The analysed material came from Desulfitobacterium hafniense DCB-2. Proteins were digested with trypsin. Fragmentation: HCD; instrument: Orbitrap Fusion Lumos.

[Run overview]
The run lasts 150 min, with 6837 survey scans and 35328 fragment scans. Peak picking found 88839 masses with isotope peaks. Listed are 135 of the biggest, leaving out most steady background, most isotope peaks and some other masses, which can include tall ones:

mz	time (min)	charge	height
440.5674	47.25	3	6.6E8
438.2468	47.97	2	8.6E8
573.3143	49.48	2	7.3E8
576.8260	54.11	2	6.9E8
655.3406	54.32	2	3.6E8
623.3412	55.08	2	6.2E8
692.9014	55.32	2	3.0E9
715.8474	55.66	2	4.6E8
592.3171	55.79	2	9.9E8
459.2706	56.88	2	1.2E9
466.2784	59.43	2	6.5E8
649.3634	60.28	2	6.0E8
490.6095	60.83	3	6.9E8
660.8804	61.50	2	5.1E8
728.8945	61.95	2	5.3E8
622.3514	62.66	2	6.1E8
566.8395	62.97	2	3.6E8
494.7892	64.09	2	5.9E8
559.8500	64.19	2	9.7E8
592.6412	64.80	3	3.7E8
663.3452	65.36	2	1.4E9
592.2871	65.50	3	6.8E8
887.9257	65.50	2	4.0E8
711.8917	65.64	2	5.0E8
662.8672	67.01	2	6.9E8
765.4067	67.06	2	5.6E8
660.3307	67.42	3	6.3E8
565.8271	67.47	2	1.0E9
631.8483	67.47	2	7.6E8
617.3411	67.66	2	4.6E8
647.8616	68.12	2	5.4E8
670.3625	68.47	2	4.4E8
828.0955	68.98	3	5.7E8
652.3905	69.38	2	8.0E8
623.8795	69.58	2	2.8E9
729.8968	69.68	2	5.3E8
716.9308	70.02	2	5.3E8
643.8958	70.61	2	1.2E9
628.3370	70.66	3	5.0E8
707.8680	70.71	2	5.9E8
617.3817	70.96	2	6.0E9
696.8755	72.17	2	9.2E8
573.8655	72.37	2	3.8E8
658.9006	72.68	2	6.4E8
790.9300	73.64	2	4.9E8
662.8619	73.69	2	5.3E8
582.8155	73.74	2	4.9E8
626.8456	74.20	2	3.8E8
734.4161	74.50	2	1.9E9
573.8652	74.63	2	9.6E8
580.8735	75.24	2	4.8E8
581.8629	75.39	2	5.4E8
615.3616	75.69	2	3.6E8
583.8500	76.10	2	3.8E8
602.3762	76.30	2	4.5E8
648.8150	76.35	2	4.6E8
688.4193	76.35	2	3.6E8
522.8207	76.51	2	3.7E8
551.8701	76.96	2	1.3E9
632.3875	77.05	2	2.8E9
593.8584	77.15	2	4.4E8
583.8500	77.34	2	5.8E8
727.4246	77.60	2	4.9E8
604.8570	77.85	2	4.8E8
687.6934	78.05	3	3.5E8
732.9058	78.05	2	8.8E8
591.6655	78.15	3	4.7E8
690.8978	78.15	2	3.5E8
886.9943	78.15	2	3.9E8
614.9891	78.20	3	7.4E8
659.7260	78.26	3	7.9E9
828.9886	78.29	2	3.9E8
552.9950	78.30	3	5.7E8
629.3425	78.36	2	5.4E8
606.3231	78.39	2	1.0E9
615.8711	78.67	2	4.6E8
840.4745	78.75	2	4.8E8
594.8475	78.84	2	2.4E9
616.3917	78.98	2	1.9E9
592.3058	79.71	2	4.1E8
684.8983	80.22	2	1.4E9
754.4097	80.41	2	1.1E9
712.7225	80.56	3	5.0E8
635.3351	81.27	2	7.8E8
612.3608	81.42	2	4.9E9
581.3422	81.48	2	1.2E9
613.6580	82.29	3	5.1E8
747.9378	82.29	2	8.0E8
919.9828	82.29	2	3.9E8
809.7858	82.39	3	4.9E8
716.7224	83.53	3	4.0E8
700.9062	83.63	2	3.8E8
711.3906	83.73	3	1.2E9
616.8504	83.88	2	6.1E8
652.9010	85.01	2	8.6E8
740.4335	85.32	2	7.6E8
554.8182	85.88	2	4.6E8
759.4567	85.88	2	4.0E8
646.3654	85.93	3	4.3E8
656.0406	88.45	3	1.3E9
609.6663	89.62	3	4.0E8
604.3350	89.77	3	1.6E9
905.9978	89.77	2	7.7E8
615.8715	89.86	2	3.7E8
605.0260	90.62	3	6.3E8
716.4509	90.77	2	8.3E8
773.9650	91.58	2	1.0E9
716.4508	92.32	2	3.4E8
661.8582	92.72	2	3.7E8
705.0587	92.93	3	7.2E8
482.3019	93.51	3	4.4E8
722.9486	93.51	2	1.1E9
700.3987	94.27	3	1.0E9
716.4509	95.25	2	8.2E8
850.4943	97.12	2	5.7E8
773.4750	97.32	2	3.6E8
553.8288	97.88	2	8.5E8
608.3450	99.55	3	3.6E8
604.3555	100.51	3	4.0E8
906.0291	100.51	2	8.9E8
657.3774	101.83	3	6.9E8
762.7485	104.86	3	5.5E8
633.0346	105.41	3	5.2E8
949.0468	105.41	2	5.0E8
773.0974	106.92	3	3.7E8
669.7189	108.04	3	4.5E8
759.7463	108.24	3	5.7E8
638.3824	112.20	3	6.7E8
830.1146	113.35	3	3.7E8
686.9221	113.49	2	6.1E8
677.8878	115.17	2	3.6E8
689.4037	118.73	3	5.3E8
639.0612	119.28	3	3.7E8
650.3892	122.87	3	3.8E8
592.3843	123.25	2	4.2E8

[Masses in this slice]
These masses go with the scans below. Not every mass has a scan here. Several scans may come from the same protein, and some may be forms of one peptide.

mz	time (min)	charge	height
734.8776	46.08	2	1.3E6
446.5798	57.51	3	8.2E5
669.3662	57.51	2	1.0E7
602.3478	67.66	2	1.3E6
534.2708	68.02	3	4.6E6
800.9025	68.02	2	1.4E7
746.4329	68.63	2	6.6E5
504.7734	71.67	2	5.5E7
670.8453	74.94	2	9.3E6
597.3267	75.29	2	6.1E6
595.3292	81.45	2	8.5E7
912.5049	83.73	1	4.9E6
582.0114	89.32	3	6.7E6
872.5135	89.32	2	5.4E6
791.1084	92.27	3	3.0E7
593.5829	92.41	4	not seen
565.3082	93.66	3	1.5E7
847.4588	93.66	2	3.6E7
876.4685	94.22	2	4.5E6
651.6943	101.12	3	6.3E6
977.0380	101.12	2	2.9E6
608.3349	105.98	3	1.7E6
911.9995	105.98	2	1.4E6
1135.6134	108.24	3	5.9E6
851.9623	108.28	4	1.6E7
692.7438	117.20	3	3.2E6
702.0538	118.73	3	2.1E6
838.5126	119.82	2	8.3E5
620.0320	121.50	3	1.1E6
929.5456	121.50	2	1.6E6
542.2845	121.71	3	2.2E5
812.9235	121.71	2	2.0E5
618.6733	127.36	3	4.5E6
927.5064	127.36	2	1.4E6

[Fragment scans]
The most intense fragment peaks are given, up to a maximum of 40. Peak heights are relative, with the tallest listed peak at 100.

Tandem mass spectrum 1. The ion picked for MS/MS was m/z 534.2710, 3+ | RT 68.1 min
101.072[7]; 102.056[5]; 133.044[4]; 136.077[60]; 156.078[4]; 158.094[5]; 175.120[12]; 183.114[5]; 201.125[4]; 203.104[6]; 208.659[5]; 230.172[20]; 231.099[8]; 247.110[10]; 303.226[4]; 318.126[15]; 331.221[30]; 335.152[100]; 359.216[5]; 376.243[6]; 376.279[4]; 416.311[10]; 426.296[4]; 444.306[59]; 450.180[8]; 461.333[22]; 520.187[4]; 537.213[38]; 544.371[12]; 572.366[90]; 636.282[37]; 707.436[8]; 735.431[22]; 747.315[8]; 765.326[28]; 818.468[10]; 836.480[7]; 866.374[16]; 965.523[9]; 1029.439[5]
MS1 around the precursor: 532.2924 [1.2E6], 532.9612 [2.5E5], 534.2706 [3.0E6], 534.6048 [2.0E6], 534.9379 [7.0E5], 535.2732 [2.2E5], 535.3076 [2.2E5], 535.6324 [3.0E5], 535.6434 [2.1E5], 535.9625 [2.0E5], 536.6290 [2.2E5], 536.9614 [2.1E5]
Peaks accounted for:
y1 175.120
y2 335.152
y3 450.180
y4 537.213
y5 636.282
y6 765.326
y7 866.374
y8 1029.439
b1 331.221
b2 444.306
b3 572.366
b4 735.431
b5 836.480
b6 965.523
y1-NH3 158.094
y2-NH3 318.126
y4-NH3 520.187
y6-H2O 747.315
b2-H2O 426.296
b5-H2O 818.468
a1 303.226
a2 416.311
a3 544.371
a4 707.436
internal TE-CO 203.104
internal TE 231.099
Q immonium 101.072
E immonium 102.056
C(cam) immonium 133.044
Y immonium 136.077
tag ion 230.172
Putative IDs: {"[TMT6plex]-TIQYTEVSDC[Carbamidomethyl]R": 0.99}

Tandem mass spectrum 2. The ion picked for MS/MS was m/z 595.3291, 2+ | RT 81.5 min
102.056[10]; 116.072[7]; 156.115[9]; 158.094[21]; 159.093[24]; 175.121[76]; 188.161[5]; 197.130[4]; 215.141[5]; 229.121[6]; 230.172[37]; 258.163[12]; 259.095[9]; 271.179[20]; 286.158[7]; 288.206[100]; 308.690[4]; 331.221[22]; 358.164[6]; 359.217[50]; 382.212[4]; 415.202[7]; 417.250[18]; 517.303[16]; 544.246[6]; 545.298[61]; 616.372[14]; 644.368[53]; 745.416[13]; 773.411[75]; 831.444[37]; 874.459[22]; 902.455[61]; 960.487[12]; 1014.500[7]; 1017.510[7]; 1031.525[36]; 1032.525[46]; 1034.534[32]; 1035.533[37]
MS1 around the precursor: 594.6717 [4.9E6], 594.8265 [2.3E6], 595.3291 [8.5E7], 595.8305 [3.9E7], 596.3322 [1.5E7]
Peaks accounted for:
y1 175.121
y2 288.206
y3 417.250
y6 831.444
b1 359.217
b2 545.298
b3 644.368
b4 773.411
b5 902.455
y1-NH3 158.094
y2-NH3 271.179
a1 331.221
a2 517.303
a3 616.372
a4 745.416
a5 874.459
internal VE 229.121
internal WV-CO 258.163
internal EE 259.095
internal WV 286.158
internal VEE 358.164
internal WVE 415.202
internal WVEE 544.246
E immonium 102.056
W immonium 159.093
tag ion 230.172
Putative IDs: {"[TMT6plex]-EWVEEIR": 0.99}

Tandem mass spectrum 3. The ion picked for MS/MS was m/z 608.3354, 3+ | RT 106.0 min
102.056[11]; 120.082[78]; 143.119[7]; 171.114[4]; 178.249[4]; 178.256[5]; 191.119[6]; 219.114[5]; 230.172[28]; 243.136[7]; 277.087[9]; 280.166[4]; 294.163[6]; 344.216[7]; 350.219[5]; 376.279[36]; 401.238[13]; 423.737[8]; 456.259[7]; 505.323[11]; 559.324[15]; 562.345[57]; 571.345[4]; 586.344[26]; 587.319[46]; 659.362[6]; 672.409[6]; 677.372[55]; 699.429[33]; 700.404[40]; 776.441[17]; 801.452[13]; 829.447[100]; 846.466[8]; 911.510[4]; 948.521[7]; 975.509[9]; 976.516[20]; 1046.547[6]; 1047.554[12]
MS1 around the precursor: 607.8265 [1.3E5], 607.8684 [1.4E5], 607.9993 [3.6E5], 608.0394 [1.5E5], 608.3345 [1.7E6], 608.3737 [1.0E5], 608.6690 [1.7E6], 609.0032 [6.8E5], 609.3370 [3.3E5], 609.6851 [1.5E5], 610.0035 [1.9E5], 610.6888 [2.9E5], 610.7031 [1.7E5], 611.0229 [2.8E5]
Peaks accounted for:
y1 376.279
y2 505.323
y3 562.345
y4 677.372
y5 776.441
b1 344.216
b2 401.238
b3 587.319
b4 700.404
b5 829.447
b6 976.516
b7 1047.554
y4-H2O 659.362
a3 559.324
a4 672.409
a5 801.452
a6 948.521
internal AV-CO 143.119
internal AV 171.114
internal FA-CO 191.119
internal FA 219.114
internal LE 243.136
E immonium 102.056
F immonium 120.082
tag ion 230.172
Putative IDs: {"[TMT6plex]-NGWLEFAVDGEK[TMT6plex]": 0.99}

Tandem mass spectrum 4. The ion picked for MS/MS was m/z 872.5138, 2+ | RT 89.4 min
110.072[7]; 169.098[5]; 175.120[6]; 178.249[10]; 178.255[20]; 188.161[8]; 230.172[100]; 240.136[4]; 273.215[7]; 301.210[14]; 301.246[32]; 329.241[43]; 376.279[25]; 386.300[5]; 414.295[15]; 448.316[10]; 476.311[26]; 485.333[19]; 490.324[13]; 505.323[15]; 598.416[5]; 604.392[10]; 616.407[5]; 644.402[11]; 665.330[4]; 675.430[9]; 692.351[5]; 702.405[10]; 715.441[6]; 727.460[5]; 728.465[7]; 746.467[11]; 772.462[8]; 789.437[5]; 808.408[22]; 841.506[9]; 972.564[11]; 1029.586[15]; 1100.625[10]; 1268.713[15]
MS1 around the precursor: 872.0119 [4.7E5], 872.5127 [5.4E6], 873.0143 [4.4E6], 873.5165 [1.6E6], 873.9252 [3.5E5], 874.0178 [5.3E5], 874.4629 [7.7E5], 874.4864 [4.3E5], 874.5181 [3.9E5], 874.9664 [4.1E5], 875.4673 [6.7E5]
Peaks accounted for:
y1 376.279
y2 505.323
y3 604.392
y4 675.430
y5 746.467
y7 972.564
y8 1029.586
y9 1100.625
y11 1268.713
b1 329.241
b2 476.311
b4 644.402
b5 715.441
b6 772.462
a1 301.246
a2 448.316
a4 616.407
internal PA 169.098
internal PAA 240.136
tag ion 230.172
Putative IDs: {"[TMT6plex]-VFPAAGPEAAVEK[TMT6plex]": 0.99}

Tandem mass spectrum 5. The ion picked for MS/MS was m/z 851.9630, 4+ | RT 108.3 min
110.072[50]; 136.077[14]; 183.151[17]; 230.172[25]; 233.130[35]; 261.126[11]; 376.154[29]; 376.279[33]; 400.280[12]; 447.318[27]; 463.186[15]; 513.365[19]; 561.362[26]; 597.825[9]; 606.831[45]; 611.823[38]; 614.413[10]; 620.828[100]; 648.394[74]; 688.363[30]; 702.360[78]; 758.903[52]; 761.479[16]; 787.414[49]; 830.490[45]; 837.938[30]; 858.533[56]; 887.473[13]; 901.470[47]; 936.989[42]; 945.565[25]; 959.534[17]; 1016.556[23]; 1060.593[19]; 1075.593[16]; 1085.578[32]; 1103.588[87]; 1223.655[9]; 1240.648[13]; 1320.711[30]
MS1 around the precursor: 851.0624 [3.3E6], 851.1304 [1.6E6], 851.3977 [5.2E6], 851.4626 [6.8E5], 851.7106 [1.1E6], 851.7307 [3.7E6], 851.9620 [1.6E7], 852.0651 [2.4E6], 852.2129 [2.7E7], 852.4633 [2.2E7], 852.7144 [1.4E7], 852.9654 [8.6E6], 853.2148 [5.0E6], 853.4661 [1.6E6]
Peaks accounted for:
y1 376.279
y2 447.318
y3 561.362
y4 648.394
y5 761.479
y6 858.533
y7 945.565
y8 1060.593
y9 1223.655
y10 1320.711
b2 400.280
b3 513.365
b4 614.413
b6 830.490
b7 959.534
b8 1016.556
b9 1103.588
b10 1240.648
b10^2 620.828
b11^2 702.360
b12^2 758.903
b13^2 787.414
b15^2 901.470
b16^2 936.989
b9-H2O 1085.578
b10-H2O^2 611.823
a9 1075.593
internal PY-CO 233.130
internal PY 261.126
internal PYD 376.154
internal PYDS 463.186
H immonium 110.072
Y immonium 136.077
tag ion 230.172
Putative IDs: {"[TMT6plex]-GLITTDEGSHYLGEVALVPYDSPISNAK[TMT6plex]": 0.99}

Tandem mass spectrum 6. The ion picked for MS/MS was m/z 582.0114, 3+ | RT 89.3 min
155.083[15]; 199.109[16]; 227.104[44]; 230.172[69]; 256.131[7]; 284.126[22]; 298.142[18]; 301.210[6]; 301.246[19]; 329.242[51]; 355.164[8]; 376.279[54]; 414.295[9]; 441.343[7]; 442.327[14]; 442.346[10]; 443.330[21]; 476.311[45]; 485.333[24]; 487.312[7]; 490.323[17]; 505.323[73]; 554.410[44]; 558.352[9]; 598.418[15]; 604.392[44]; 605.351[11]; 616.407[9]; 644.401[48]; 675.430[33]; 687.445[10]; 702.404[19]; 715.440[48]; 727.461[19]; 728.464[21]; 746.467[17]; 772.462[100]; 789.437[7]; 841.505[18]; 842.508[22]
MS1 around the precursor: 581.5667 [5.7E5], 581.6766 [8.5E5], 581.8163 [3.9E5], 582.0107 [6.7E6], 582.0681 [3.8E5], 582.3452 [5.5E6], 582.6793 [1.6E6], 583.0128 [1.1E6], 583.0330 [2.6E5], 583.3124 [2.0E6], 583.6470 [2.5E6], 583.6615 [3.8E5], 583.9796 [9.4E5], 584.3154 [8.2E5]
The same neutral mass as scan 4, at another charge and at about the same time. The peaks in common include that scan's b4, b5, b6, y1, y2, y3, y4 and y5.
Peaks accounted for:
y1 376.279
y2 505.323
y3 604.392
y4 675.430
y5 746.467
b1 329.242
b2 476.311
b4 644.401
b5 715.440
b6 772.462
y2-H2O 487.312
a1 301.246
a4 616.407
a5 687.445
internal GP 155.083
internal PE-CO 199.109
internal PE 227.104
internal GPE 284.126
internal PEA 298.142
internal AGPE 355.164
tag ion 230.172
Putative IDs: {"[TMT6plex]-VFPAAGPEAAVEK[TMT6plex]": 0.99}
Apparently also in the isolation window: [TMT6plex]-ALALENISPDNK[TMT6plex], 3+, precursor 581.68. Ions: b2 414.295, b3 485.333, y2 490.323, b4 598.418, y3 605.351, y4 702.404, b5 727.461, y5 789.437, b6 841.505

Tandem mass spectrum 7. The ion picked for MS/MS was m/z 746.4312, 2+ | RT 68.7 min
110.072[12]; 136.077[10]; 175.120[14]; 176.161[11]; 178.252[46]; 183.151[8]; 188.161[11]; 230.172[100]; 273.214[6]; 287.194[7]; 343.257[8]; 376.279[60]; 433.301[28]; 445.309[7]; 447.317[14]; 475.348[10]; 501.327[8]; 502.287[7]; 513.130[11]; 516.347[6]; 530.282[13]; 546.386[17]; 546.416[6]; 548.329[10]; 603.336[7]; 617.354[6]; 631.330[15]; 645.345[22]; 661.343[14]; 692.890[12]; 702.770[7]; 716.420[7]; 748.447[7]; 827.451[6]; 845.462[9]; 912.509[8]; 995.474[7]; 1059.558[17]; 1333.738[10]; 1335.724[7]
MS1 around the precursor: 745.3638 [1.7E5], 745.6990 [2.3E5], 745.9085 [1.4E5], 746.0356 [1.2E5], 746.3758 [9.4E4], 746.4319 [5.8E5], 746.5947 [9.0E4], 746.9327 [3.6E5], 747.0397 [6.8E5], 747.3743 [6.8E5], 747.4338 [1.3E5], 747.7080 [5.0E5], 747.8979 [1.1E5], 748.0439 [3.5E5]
Peaks accounted for:
y1 376.279
y2 433.301
y3 548.329
y5 748.447
b3 530.282
b4 631.330
b6 845.462
b8 1059.558
b6-H2O 827.451
a3 502.287
a4 603.336
tag ion 230.172
Putative IDs: {"[TMT6plex]-DGQTITVDGK[TMT6plex]": 0.98}

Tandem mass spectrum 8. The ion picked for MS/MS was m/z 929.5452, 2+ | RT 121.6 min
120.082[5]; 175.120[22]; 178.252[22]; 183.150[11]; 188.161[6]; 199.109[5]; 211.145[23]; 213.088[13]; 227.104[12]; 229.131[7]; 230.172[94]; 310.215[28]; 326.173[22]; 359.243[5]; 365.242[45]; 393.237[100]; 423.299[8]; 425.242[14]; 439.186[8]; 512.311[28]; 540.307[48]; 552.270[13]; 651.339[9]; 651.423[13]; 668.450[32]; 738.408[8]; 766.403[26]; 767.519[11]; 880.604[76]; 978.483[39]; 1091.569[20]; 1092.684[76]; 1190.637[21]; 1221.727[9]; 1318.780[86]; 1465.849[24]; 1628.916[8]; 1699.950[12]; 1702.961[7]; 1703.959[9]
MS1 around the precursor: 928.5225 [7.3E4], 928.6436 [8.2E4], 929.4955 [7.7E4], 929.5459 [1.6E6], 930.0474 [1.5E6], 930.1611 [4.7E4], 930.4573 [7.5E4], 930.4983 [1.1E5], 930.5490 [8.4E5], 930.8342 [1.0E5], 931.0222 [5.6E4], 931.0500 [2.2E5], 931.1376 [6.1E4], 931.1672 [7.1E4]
Peaks accounted for:
y1 175.120
y3 359.243
y6 668.450
y7 767.519
y8 880.604
y10 1092.684
y11 1221.727
y12 1318.780
y13 1465.849
b1 393.237
b2 540.307
b4 766.403
b6 978.483
b7 1091.569
b8 1190.637
y2-NH3 229.131
y6-NH3 651.423
a1 365.242
a2 512.311
a4 738.408
internal PL-CO 183.150
internal PE-CO 199.109
internal PL 211.145
internal PD 213.088
internal PE 227.104
internal LVP 310.215
internal PDL 326.173
internal LVPL 423.299
internal PDLV 425.242
internal PEPD 439.186
internal PEPDL 552.270
internal PEPDLV 651.339
F immonium 120.082
tag ion 230.172
Putative IDs: {"[TMT6plex]-YFPEPDLVPLVIAR": 0.99}

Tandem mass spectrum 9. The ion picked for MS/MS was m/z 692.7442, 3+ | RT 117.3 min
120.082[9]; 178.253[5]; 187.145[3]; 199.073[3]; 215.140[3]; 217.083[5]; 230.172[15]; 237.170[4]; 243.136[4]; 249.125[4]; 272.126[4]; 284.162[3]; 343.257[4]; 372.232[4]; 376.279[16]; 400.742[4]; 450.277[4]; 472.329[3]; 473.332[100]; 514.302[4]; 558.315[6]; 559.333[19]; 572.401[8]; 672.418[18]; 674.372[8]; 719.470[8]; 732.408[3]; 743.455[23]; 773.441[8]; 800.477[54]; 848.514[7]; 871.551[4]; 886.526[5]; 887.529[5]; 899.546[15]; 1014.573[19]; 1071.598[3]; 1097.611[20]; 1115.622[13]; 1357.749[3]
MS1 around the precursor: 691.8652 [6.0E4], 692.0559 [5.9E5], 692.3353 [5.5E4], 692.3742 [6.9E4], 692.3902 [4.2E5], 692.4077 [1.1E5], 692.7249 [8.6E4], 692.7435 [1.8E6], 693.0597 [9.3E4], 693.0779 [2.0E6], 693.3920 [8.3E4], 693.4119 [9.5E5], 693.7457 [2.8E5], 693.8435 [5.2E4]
Peaks accounted for:
y1 376.279
y2 473.332
y2^2 237.170
y3 572.401
y4 719.470
y5 848.514
b1 343.257
b3 559.333
b4 672.418
b5 743.455
b6 800.477
b7 899.546
b8 1014.573
b9 1115.622
b11 1357.749
b9-H2O 1097.611
a7 871.551
internal TI-CO 187.145
internal TD-H2O 199.073
internal TI 215.140
internal TD 217.083
internal IE 243.136
internal GVD 272.126
F immonium 120.082
tag ion 230.172
Putative IDs: {"[TMT6plex]-LTDLAGVDTIEFVPK[TMT6plex]": 0.99}

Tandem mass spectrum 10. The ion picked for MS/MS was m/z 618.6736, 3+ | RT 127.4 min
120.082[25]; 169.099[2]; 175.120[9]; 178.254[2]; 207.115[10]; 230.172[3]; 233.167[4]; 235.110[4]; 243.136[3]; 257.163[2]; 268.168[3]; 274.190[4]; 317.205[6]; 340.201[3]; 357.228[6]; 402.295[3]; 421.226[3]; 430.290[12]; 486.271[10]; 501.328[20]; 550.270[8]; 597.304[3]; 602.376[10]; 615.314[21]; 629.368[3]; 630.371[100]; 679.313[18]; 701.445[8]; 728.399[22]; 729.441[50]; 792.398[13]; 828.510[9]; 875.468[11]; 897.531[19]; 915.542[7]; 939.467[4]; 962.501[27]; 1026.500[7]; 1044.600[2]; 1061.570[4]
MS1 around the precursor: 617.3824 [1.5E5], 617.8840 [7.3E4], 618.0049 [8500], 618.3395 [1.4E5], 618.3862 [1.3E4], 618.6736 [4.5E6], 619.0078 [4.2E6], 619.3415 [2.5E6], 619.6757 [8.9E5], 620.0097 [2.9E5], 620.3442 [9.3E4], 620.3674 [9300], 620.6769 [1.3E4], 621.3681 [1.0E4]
Peaks accounted for:
y1 175.120
y2 274.190
y3 421.226
y4 550.270
y5 679.313
y6 792.398
y7 939.467
y8 1026.500
b1 317.205
b2 430.290
b3 501.328
b4 630.371
b5 729.441
b6 828.510
b7 915.542
y2-NH3 257.163
y3-CH4SO 357.228
y4-CH4SO 486.271
y5-CH4SO 615.314
y6-CH4SO 728.399
y7-CH4SO 875.468
y8-CH4SO 962.501
y9-CH4SO 1061.570
b7-H2O 897.531
b8-H2O 1044.600
a2 402.295
a4 602.376
a5 701.445
internal SF-CO 207.115
internal SF 235.110
internal LE 243.136
F immonium 120.082
tag ion 230.172
Putative IDs: {"[TMT6plex]-SIAEVVSFLEEM[Oxidation]VR": 0.99}

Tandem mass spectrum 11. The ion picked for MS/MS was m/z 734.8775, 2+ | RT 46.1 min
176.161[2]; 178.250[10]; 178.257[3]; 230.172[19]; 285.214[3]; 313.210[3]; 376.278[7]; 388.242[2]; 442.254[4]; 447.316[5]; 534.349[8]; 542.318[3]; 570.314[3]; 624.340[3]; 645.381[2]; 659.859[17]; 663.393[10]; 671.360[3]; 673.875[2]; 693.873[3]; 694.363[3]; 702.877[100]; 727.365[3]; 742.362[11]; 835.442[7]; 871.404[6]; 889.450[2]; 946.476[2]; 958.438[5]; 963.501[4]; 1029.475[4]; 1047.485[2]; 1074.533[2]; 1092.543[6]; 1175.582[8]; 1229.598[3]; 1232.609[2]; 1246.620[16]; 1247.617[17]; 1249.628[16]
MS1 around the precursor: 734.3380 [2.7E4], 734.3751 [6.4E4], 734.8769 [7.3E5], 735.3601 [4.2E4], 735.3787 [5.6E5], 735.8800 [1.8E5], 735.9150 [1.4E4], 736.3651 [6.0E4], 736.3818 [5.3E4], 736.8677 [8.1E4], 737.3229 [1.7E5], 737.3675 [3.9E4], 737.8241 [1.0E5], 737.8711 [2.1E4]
Peaks accounted for:
y1 376.278
y2 447.316
y3 534.349
y4 663.393
y6 835.442
y7 963.501
y8 1092.543
y4-H2O 645.381
y7-NH3 946.476
y8-H2O 1074.533
b2-CH4SO 442.254
b3-CH4SO 570.314
b5-CH4SO 742.362
b6-CH4SO 871.404
b7-CH4SO 958.438
b8-CH4SO 1029.475
precursor-CH4SO^2 702.877
tag ion 230.172
Putative IDs: {"[TMT6plex]-M[Oxidation]EQGDESAK[TMT6plex]": 0.99}

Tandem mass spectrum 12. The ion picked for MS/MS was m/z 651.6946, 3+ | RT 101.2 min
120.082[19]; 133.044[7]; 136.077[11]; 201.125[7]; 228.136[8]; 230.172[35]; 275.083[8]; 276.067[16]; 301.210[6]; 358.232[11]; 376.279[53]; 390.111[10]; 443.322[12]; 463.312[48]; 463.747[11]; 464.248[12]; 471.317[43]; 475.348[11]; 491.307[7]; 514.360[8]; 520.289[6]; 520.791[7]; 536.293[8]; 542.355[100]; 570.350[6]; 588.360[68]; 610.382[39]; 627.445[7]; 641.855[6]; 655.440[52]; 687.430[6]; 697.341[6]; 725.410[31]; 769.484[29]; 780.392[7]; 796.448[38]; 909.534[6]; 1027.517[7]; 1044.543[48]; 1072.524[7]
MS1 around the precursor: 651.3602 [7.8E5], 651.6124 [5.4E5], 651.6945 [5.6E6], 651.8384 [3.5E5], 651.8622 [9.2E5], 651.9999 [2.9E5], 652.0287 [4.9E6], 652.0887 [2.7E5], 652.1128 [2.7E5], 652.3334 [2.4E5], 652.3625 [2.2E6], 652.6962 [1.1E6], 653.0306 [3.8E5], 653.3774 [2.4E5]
Peaks accounted for:
y1 376.279
y2 463.312
y3 610.382
y4 725.410
y5 796.448
y6 909.534
b1 301.210
b2 358.232
b3 471.317
b4 542.355
b5 655.440
b6 769.484
b8 1044.543
b8-NH3 1027.517
a3 443.322
a4 514.360
a5 627.445
internal LN 228.136
internal NC[Carbamidomethyl] 275.083
internal C[Carbamidomethyl]D 276.067
internal NC[Carbamidomethyl]D 390.111
F immonium 120.082
C(cam) immonium 133.044
tag ion 230.172
Putative IDs: {"[TMT6plex]-AGLALNC[Carbamidomethyl]DIADFSK[TMT6plex]": 0.99}

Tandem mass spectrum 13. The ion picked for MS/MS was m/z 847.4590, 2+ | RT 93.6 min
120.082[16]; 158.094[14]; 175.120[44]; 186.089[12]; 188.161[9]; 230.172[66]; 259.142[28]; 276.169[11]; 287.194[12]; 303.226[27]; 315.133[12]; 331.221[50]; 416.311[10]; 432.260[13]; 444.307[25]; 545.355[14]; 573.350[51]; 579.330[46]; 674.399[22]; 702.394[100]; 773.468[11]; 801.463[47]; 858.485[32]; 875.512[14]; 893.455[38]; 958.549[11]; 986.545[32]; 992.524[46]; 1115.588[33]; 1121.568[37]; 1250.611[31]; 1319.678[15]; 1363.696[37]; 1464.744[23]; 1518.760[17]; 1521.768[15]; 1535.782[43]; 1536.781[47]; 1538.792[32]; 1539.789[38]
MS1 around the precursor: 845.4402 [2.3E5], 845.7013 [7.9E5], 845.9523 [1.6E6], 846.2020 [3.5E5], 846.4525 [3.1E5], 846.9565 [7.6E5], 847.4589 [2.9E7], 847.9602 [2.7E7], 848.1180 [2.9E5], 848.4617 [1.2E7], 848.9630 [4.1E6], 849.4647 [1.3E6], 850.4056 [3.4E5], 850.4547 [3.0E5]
Peaks accounted for:
y1 175.120
y2 276.169
y4 432.260
y5 579.330
y8 893.455
y9 992.524
y10 1121.568
y11 1250.611
y12 1363.696
b1 331.221
b2 444.307
b3 573.350
b4 702.394
b5 801.463
b6 858.485
b7 986.545
b8 1115.588
b10 1319.678
y1-NH3 158.094
y2-NH3 259.142
a1 303.226
a2 416.311
a3 545.355
a4 674.399
a5 773.468
a7 958.549
internal GQ 186.089
internal GQE 315.133
F immonium 120.082
tag ion 230.172
Putative IDs: {"[TMT6plex]-TLEEVGQEFGVTR": 0.99}

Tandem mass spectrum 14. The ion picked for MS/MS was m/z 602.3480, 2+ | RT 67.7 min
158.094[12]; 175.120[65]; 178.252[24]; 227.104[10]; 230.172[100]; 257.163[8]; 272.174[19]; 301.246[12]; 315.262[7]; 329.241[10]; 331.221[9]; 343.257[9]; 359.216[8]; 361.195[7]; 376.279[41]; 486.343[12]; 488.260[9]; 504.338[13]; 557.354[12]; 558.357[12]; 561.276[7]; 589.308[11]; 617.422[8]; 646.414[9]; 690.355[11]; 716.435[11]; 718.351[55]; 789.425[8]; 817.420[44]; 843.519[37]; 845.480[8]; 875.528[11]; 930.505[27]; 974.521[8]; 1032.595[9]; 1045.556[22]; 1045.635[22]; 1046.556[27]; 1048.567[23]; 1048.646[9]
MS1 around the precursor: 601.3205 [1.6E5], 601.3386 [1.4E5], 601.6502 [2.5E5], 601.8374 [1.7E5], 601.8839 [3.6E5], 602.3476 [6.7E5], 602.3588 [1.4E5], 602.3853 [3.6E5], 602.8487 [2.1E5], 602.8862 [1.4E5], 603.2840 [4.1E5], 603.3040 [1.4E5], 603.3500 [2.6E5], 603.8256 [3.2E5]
Peaks accounted for:
y1 175.120
y4 486.343
y6 716.435
y7 845.480
b1 359.216
b2 488.260
b3 589.308
b4 718.351
b5 817.420
b6 930.505
y1-NH3 158.094
y2-NH3 257.163
a1 331.221
a4 690.355
a5 789.425
tag ion 230.172
Putative IDs: {"[TMT6plex]-EETEVLVR": 0.99}

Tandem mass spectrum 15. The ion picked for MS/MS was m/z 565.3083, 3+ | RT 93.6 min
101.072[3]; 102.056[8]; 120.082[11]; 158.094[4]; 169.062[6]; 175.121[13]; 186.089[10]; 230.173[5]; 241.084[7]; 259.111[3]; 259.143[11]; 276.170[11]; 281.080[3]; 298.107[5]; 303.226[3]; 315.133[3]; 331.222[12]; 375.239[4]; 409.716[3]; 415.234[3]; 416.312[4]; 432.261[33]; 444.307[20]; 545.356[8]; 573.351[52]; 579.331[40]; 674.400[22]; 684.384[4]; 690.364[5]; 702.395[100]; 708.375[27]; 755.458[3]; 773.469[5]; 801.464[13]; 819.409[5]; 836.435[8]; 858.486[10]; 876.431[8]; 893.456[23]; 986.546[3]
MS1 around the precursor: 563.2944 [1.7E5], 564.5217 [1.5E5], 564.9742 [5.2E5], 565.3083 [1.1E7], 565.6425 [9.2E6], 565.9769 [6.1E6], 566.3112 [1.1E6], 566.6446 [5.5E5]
The same neutral mass as scan 13, in a different charge state and at about the same time. Shared peaks include scan 13's b5, b6, b7, y1, y2, y4, y5 and y8.
Peaks accounted for:
y1 175.121
y2 276.170
y3 375.239
y4 432.261
y5 579.331
y6 708.375
y7 836.435
y8 893.456
b1 331.222
b2 444.307
b3 573.351
b4 702.395
b5 801.464
b6 858.486
b7 986.546
y1-NH3 158.094
y2-NH3 259.143
y4-NH3 415.234
y6-H2O 690.364
y7-NH3 819.409
y7-H2O^2 409.716
y8-NH3 876.431
b4-H2O 684.384
a1 303.226
a2 416.312
a3 545.356
a4 674.400
a5 773.469
internal GQ 186.089
internal GQE 315.133
Q immonium 101.072
E immonium 102.056
F immonium 120.082
tag ion 230.173
Putative IDs: {"[TMT6plex]-TLEEVGQEFGVTR": 0.99}

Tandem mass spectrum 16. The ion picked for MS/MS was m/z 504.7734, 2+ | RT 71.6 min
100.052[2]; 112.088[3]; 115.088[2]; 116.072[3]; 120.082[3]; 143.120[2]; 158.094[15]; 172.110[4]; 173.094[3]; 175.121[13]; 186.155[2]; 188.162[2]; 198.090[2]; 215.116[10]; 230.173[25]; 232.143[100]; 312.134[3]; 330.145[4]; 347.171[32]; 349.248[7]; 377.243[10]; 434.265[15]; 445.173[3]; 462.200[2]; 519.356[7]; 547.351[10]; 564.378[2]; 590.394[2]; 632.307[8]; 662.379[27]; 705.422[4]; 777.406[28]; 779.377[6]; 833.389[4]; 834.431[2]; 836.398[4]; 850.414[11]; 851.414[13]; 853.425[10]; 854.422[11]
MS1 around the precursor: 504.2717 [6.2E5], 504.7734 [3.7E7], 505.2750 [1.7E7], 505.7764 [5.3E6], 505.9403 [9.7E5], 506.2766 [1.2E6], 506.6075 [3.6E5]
Peaks accounted for:
y1 175.121
y2 232.143
y3 347.171
y4 462.200
y6 632.307
b1 377.243
b2 434.265
b3 547.351
b4 662.379
b5 777.406
b6 834.431
y1-NH3 158.094
y2-NH3 215.116
y3-NH3 330.145
y4-NH3 445.173
a1 349.248
a3 519.356
R-NH3 immonium 112.088
F immonium 120.082
tag ion 230.173
Putative IDs: {"[TMT6plex]-FGLDDGR": 0.99}

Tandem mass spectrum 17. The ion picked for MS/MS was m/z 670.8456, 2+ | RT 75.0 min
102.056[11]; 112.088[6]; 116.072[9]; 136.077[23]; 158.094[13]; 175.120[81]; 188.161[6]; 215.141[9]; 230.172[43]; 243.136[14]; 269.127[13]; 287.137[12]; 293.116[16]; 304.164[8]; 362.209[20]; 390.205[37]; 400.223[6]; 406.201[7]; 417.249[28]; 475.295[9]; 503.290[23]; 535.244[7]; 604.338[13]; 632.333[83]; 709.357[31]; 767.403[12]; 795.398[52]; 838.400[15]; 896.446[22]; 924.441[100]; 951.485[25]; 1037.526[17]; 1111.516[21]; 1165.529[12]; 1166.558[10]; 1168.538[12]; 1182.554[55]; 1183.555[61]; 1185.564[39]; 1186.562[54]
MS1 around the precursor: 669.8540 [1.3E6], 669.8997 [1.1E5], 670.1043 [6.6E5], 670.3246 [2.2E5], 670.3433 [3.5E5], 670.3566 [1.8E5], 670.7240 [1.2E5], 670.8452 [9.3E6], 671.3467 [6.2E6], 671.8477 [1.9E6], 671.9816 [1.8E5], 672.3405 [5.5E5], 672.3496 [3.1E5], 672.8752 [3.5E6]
Peaks accounted for:
y1 175.120
y2 304.164
y3 417.249
y5 709.357
y6 838.400
y7 951.485
b1 390.205
b2 503.290
b3 632.333
b4 795.398
b5 924.441
b6 1037.526
y1-NH3 158.094
y2-NH3 287.137
y3-NH3 400.223
a1 362.209
a2 475.295
a3 604.338
a4 767.403
a5 896.446
internal LE-CO 215.141
internal LE 243.136
internal EY 293.116
internal LEY 406.201
internal LEYE 535.244
E immonium 102.056
R-NH3 immonium 112.088
Y immonium 136.077
tag ion 230.172
Putative IDs: {"[TMT6plex]-C[Carbamidomethyl]LEYEIER": 0.99}

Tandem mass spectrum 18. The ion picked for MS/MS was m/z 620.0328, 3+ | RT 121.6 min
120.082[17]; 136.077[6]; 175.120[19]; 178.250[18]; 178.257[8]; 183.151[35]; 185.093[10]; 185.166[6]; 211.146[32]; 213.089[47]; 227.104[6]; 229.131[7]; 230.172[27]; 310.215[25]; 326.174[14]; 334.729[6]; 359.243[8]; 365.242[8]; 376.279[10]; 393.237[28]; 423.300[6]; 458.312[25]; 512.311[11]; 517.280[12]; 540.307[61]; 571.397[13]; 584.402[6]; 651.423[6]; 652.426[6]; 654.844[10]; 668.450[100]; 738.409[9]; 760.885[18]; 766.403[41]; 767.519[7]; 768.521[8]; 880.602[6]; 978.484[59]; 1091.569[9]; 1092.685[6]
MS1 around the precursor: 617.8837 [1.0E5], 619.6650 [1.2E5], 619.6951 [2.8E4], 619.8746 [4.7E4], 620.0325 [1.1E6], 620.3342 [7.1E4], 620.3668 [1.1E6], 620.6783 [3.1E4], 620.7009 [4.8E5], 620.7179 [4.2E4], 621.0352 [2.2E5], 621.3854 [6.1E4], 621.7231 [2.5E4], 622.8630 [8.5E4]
Same neutral mass as scan 8, at another charge and at about the same time. The peaks in common include that scan's b6, b7, y1, y3, y6, y7, y8 and y10.
Peaks accounted for:
y1 175.120
y3 359.243
y4 458.312
y5 571.397
y6 668.450
y6^2 334.729
y7 767.519
y8 880.602
y10 1092.685
b1 393.237
b2 540.307
b4 766.403
b6 978.484
b7 1091.569
y2-NH3 229.131
y6-NH3 651.423
a1 365.242
a2 512.311
a4 738.409
internal PL-CO 183.151
internal PD-CO 185.093
internal PL 211.146
internal PD 213.089
internal PE 227.104
internal LVP 310.215
internal PDL 326.174
internal LVPL 423.300
F immonium 120.082
Y immonium 136.077
tag ion 230.172
Putative IDs: {"[TMT6plex]-YFPEPDLVPLVIAR": 0.99}

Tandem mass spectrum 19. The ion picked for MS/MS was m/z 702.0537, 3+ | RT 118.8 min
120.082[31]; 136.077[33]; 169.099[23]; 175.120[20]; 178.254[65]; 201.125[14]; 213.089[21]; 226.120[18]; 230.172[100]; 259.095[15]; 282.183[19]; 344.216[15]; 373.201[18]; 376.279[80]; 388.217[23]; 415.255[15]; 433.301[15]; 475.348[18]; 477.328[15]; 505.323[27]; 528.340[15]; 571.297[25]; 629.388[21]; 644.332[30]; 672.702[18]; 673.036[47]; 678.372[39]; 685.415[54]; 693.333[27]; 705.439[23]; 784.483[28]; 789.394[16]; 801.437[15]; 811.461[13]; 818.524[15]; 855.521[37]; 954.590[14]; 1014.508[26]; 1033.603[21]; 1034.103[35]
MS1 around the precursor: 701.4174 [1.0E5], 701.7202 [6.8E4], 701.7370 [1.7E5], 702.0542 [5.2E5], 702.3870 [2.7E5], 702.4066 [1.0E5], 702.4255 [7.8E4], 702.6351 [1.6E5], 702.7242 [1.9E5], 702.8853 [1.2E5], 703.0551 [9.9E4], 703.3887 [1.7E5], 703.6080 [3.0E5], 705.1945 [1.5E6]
Peaks accounted for: nothing assigned
Putative IDs: none found

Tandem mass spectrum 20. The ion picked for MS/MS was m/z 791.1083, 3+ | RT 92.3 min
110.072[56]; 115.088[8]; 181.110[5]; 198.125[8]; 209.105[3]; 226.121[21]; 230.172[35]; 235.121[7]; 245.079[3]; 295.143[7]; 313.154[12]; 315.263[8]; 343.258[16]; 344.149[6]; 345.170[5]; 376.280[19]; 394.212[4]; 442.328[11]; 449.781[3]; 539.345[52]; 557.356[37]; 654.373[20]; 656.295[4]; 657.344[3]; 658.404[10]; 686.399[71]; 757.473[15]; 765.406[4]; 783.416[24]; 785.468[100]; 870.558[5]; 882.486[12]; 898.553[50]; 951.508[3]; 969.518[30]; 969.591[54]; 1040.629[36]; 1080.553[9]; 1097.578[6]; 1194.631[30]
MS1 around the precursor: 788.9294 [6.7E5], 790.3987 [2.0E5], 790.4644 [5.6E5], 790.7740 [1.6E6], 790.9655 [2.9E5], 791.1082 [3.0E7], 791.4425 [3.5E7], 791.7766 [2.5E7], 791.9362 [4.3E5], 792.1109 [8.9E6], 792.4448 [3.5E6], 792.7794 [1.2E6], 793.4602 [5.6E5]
Peaks accounted for:
y1 376.280
y2 539.345
y3 654.373
y4 783.416
y5 882.486
y6 969.518
y7 1097.578
y8 1194.631
b1 343.258
b2 442.328
b3 557.356
b4 686.399
b5 785.468
b6 898.553
b7 969.591
b8 1040.629
y4-H2O 765.406
y6-H2O 951.508
y7-NH3 1080.553
y9-H2O^2 657.344
a1 315.263
a4 658.404
a5 757.473
a6 870.558
internal AH-CO 181.110
internal PQ-CO 198.125
internal AH 209.105
internal PQ 226.121
internal HP 235.121
internal DE 245.079
internal PQS-H2O 295.143
internal PQS 313.154
internal VDE 344.149
internal PQSVED 656.295
H immonium 110.072
tag ion 230.172
Putative IDs: {"[TMT6plex]-LVDEVIAAHPQSVEDYK[TMT6plex]": 0.99}

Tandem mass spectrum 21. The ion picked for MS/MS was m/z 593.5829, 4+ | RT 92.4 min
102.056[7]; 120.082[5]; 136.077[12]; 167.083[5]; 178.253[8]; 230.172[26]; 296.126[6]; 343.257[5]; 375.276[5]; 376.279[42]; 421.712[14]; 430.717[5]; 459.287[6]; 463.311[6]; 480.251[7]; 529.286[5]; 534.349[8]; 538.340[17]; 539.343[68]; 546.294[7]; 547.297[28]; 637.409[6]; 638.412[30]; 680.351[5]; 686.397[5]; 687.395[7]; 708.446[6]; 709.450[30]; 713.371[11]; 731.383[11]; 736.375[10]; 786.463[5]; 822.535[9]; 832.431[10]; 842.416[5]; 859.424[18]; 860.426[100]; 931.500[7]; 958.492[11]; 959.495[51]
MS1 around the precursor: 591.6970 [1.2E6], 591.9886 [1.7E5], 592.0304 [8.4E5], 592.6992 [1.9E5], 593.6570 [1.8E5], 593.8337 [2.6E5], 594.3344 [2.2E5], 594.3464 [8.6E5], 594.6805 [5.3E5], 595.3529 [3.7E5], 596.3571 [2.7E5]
Same neutral mass as scan 20, in a different charge state and at about the same time. Shared peaks include scan 20's b1, b4, y1 and y2.
Peaks accounted for:
y1 376.279
y2 539.343
b1 343.257
b4 686.397
E immonium 102.056
Y immonium 136.077
tag ion 230.172
Putative IDs: {"[TMT6plex]-LVDEVIAAHPQSVEDYK[TMT6plex]": 0.90}

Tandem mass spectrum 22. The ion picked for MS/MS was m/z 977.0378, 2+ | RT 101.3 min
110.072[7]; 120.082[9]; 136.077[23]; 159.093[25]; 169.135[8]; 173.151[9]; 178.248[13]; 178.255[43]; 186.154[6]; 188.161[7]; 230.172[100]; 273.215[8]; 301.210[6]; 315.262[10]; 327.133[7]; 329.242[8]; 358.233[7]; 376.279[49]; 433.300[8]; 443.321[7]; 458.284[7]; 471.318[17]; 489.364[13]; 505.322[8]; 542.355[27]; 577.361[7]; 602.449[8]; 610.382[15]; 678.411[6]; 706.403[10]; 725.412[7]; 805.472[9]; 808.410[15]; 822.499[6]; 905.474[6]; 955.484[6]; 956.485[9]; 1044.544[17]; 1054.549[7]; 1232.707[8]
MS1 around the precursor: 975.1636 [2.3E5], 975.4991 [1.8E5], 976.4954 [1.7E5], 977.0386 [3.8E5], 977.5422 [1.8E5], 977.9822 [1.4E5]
The same neutral mass as scan 12, in a different charge state and at about the same time. Recurring here: that scan's b1, b2, b3, b4, b8, y1, y3 and y4.
Peaks accounted for:
y1 376.279
y3 610.382
y4 725.412
b1 301.210
b2 358.233
b3 471.318
b4 542.355
b8 1044.544
a1 273.215
a3 443.321
F immonium 120.082
tag ion 230.172
Putative IDs: {"[TMT6plex]-AGLALNC[Carbamidomethyl]DIADFSK[TMT6plex]": 0.99}

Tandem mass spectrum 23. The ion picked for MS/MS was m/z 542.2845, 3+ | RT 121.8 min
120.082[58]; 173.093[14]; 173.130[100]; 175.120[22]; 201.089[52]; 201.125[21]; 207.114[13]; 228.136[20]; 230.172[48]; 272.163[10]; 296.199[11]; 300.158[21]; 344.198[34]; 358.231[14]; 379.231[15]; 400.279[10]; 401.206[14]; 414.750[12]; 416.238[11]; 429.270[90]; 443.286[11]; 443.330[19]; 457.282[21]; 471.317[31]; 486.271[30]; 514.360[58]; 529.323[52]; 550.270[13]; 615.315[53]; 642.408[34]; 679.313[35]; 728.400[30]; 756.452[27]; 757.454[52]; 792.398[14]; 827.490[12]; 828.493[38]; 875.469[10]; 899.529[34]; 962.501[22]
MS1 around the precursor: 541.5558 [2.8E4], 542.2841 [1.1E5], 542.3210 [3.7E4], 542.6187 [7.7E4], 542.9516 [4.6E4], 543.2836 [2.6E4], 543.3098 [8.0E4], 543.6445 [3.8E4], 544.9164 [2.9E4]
Relative to scan 10, the neutral mass is about 229.17 Da lighter. The peaks in common include scan 10's y1, y4, y5 and y6. Moved by the same mass: that scan's b2 to 201.125, b3 to 272.163, b4 to 401.206.
Peaks accounted for:
y1 175.120
y4 550.270
y5 679.313
y6 792.398
b2 201.125
b3 272.163
b4 401.206
y4-CH4SO 486.271
y5-CH4SO 615.315
y6-CH4SO 728.400
y7-CH4SO 875.469
y8-CH4SO 962.501
a2 173.130
internal AEV 300.158
F immonium 120.082
Putative IDs: {"SIAEVVSFLEEM[Oxidation]VR": 0.95}

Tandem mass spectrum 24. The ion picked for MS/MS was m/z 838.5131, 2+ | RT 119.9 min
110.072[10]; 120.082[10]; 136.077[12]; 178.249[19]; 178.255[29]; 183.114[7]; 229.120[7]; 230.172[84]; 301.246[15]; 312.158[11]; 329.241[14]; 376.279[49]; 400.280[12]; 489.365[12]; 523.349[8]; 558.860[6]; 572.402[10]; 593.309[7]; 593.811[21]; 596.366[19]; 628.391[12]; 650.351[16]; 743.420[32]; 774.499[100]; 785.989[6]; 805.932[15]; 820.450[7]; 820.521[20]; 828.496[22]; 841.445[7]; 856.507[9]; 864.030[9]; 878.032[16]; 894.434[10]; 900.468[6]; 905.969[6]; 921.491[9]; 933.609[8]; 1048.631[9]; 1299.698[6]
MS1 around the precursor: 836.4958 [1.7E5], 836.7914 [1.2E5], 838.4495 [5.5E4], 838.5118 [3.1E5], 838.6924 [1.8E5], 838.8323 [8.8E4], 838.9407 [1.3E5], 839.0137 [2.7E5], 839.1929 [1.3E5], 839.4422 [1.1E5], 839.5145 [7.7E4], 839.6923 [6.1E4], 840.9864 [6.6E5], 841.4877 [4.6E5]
Peaks accounted for:
y1 376.279
y2 523.349
y5 820.521
y6 933.609
y7 1048.631
b1 329.241
b2 400.280
b4 628.391
b5 743.420
b6 856.507
a1 301.246
F immonium 120.082
tag ion 230.172
Putative IDs: {"[TMT6plex]-VALDDLPSLFK[TMT6plex]": 0.99}

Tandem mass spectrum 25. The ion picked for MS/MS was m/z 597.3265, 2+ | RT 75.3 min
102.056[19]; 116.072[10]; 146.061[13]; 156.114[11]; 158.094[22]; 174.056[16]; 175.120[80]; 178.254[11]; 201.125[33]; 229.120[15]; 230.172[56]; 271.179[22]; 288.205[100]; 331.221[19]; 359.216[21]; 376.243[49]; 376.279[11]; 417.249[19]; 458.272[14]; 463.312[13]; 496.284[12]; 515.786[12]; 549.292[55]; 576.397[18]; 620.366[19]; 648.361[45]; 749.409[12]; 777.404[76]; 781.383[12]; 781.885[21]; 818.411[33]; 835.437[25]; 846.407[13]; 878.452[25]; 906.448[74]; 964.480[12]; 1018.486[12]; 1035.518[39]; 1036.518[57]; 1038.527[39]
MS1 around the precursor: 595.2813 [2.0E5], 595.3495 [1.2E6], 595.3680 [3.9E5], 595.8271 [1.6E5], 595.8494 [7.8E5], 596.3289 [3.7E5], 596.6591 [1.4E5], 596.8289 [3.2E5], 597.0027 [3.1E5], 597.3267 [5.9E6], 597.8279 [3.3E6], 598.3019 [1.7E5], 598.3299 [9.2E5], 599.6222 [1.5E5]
Relative to scan 2, this peptide measures about 3.99 Da heavier. Recurring here: scan 2's b1, y1, y2 and y3. Moved by the same mass: scan 2's b2 to 549.292, b3 to 648.361, b4 to 777.404, b5 to 906.448, y6 to 835.437.
Peaks accounted for:
y1 175.120
y2 288.205
y3 417.249
y6 835.437
b1 359.216
b2 549.292
b3 648.361
b4 777.404
b5 906.448
y1-NH3 158.094
y2-NH3 271.179
y6-NH3 818.411
a1 331.221
a3 620.366
a4 749.409
a5 878.452
internal VE-CO 201.125
internal VE 229.120
E immonium 102.056
tag ion 230.172
Putative IDs: {"[TMT6plex]-EW[Trp->Kynurenin]VEEIR": 0.90}

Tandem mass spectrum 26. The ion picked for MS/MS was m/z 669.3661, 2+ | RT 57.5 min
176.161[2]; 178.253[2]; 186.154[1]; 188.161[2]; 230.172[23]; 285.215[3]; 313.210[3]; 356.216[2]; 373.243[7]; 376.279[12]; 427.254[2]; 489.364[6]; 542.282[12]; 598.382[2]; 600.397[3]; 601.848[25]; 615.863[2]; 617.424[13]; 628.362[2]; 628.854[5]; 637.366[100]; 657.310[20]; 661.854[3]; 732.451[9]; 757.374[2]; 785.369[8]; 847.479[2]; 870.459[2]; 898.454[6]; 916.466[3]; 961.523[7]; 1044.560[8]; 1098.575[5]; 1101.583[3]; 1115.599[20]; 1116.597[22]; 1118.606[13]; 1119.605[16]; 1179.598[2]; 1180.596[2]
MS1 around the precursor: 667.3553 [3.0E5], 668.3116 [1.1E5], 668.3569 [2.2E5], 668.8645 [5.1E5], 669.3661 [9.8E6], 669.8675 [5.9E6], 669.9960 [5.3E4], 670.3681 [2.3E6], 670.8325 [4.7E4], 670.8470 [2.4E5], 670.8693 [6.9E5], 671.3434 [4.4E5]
Peaks accounted for:
y1 376.279
y2 489.364
y3 617.424
y4 732.451
y5 847.479
y6 961.523
y3-NH3 600.397
b2-CH4SO 427.254
b3-CH4SO 542.282
b4-CH4SO 657.310
b5-CH4SO 785.369
b6-CH4SO 898.454
precursor-CH4SO^2 637.366
tag ion 230.172
Putative IDs: {"[TMT6plex]-M[Oxidation]NDDQLK[TMT6plex]": 0.90}

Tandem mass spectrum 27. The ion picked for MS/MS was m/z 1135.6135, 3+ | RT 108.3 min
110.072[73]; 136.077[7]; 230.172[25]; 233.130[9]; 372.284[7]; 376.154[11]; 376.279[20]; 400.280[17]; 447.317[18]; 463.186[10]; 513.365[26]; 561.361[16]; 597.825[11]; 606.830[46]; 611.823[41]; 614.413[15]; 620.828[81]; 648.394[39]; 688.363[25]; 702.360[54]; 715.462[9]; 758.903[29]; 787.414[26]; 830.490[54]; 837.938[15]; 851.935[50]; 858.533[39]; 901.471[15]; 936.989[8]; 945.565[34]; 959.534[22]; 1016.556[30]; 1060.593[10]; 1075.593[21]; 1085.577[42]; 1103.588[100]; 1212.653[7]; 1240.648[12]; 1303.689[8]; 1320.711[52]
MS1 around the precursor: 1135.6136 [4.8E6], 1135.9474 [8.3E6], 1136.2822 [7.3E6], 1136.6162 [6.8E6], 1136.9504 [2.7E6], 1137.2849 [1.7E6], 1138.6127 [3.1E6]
Same neutral mass as scan 5, at another charge and at about the same time. Recurring here: that scan's y1, y2, y3, y4, y6, y7, y8 and y10.
Peaks accounted for:
y1 376.279
y2 447.317
y3 561.361
y4 648.394
y6 858.533
y7 945.565
y8 1060.593
y10 1320.711
b2 400.280
b3 513.365
b4 614.413
b5 715.462
b6 830.490
b7 959.534
b8 1016.556
b9 1103.588
b10 1240.648
b10^2 620.828
b11^2 702.360
b12^2 758.903
b13^2 787.414
b14^2 851.935
b15^2 901.471
b16^2 936.989
y10-NH3 1303.689
b9-H2O 1085.577
b10-H2O^2 611.823
a2 372.284
a9 1075.593
a10 1212.653
internal PYD 376.154
internal PYDS 463.186
H immonium 110.072
Y immonium 136.077
tag ion 230.172
Putative IDs: {"[TMT6plex]-GLITTDEGSHYLGEVALVPYDSPISNAK[TMT6plex]": 0.99}

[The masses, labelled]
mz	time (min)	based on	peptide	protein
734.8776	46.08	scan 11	[TMT6plex]-M[Oxidation]EQGDESAK[TMT6plex]	sigA
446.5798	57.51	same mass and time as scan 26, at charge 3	[TMT6plex]-M[Oxidation]NDDQLK[TMT6plex]	sigA
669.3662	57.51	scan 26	[TMT6plex]-M[Oxidation]NDDQLK[TMT6plex]	sigA
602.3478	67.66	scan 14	[TMT6plex]-EETEVLVR	Pyruvate phosphate dikinase PEP/pyruvate-binding (B8FPE4)
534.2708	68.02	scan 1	[TMT6plex]-TIQYTEVSDC[Carbamidomethyl]R	gatB
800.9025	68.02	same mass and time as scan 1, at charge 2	[TMT6plex]-TIQYTEVSDC[Carbamidomethyl]R	gatB
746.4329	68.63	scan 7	[TMT6plex]-DGQTITVDGK[TMT6plex]	Pyruvate phosphate dikinase PEP/pyruvate-binding (B8FPE4)
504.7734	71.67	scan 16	[TMT6plex]-FGLDDGR	sigA
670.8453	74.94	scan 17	[TMT6plex]-C[Carbamidomethyl]LEYEIER	gatB
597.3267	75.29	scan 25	[TMT6plex]-EW[Trp->Kynurenin]VEEIR	gatB
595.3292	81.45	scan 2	[TMT6plex]-EWVEEIR	gatB
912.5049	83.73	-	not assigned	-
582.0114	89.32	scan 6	[TMT6plex]-VFPAAGPEAAVEK[TMT6plex]	Peptidase M29 aminopeptidase II (B8FYK2)
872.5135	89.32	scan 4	[TMT6plex]-VFPAAGPEAAVEK[TMT6plex]	Peptidase M29 aminopeptidase II (B8FYK2)
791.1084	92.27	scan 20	[TMT6plex]-LVDEVIAAHPQSVEDYK[TMT6plex]	gatB
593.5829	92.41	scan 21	[TMT6plex]-LVDEVIAAHPQSVEDYK[TMT6plex]	gatB
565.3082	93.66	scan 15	[TMT6plex]-TLEEVGQEFGVTR	sigA
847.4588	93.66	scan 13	[TMT6plex]-TLEEVGQEFGVTR	sigA
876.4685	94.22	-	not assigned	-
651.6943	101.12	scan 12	[TMT6plex]-AGLALNC[Carbamidomethyl]DIADFSK[TMT6plex]	gatB
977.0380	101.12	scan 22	[TMT6plex]-AGLALNC[Carbamidomethyl]DIADFSK[TMT6plex]	gatB
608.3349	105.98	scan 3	[TMT6plex]-NGWLEFAVDGEK[TMT6plex]	gatB
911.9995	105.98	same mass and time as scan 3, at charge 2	[TMT6plex]-NGWLEFAVDGEK[TMT6plex]	gatB
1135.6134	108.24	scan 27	[TMT6plex]-GLITTDEGSHYLGEVALVPYDSPISNAK[TMT6plex]	Peptidase M29 aminopeptidase II (B8FYK2)
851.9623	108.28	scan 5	[TMT6plex]-GLITTDEGSHYLGEVALVPYDSPISNAK[TMT6plex]	Peptidase M29 aminopeptidase II (B8FYK2)
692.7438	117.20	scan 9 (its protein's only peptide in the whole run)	[TMT6plex]-LTDLAGVDTIEFVPK[TMT6plex]	Cell division protein FtsX (B8FYY4) (rests on one peptide)
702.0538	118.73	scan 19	not assigned	-
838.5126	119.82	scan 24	[TMT6plex]-VALDDLPSLFK[TMT6plex]	Pyruvate phosphate dikinase PEP/pyruvate-binding (B8FPE4)
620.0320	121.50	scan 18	[TMT6plex]-YFPEPDLVPLVIAR	gatB
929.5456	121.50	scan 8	[TMT6plex]-YFPEPDLVPLVIAR	gatB
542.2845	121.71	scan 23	SIAEVVSFLEEM[Oxidation]VR	gatB
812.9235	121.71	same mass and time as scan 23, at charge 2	SIAEVVSFLEEM[Oxidation]VR	gatB
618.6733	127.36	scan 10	[TMT6plex]-SIAEVVSFLEEM[Oxidation]VR	gatB
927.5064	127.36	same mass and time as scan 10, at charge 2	[TMT6plex]-SIAEVVSFLEEM[Oxidation]VR	gatB

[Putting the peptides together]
- Scans 1, 2, 3, 8, 10, 12, 17, 18, 20, 21, 22, 23 and 25: 8 peptides of Aspartyl/glutamyl-tRNA(Asn/Gln) amidotransferase subunit B (gatB, B8FP47). These scans cover residues 66-79, 106-117, 169-193, 233-240, 279-299 and 430-446 of its 484 residues.
- Scans 4, 5, 6 and 27: 2 peptides of Peptidase M29 aminopeptidase II (Dhaf_2902, B8FYK2). These scans cover residues 154-166 and 302-329 of its 409 residues.
- Scans 7, 14 and 24: 3 peptides of Pyruvate phosphate dikinase PEP/pyruvate-binding (Dhaf_1622, B8FPE4). These scans cover residues 646-653, 749-759 and 874-883 of its 891 residues.
- Scans 11, 13, 15, 16 and 26: 4 peptides of RNA polymerase sigma factor SigA (sigA, B8FTY1). These scans cover residues 1-7, 128-136, 323-329 and 332-344 of its 372 residues.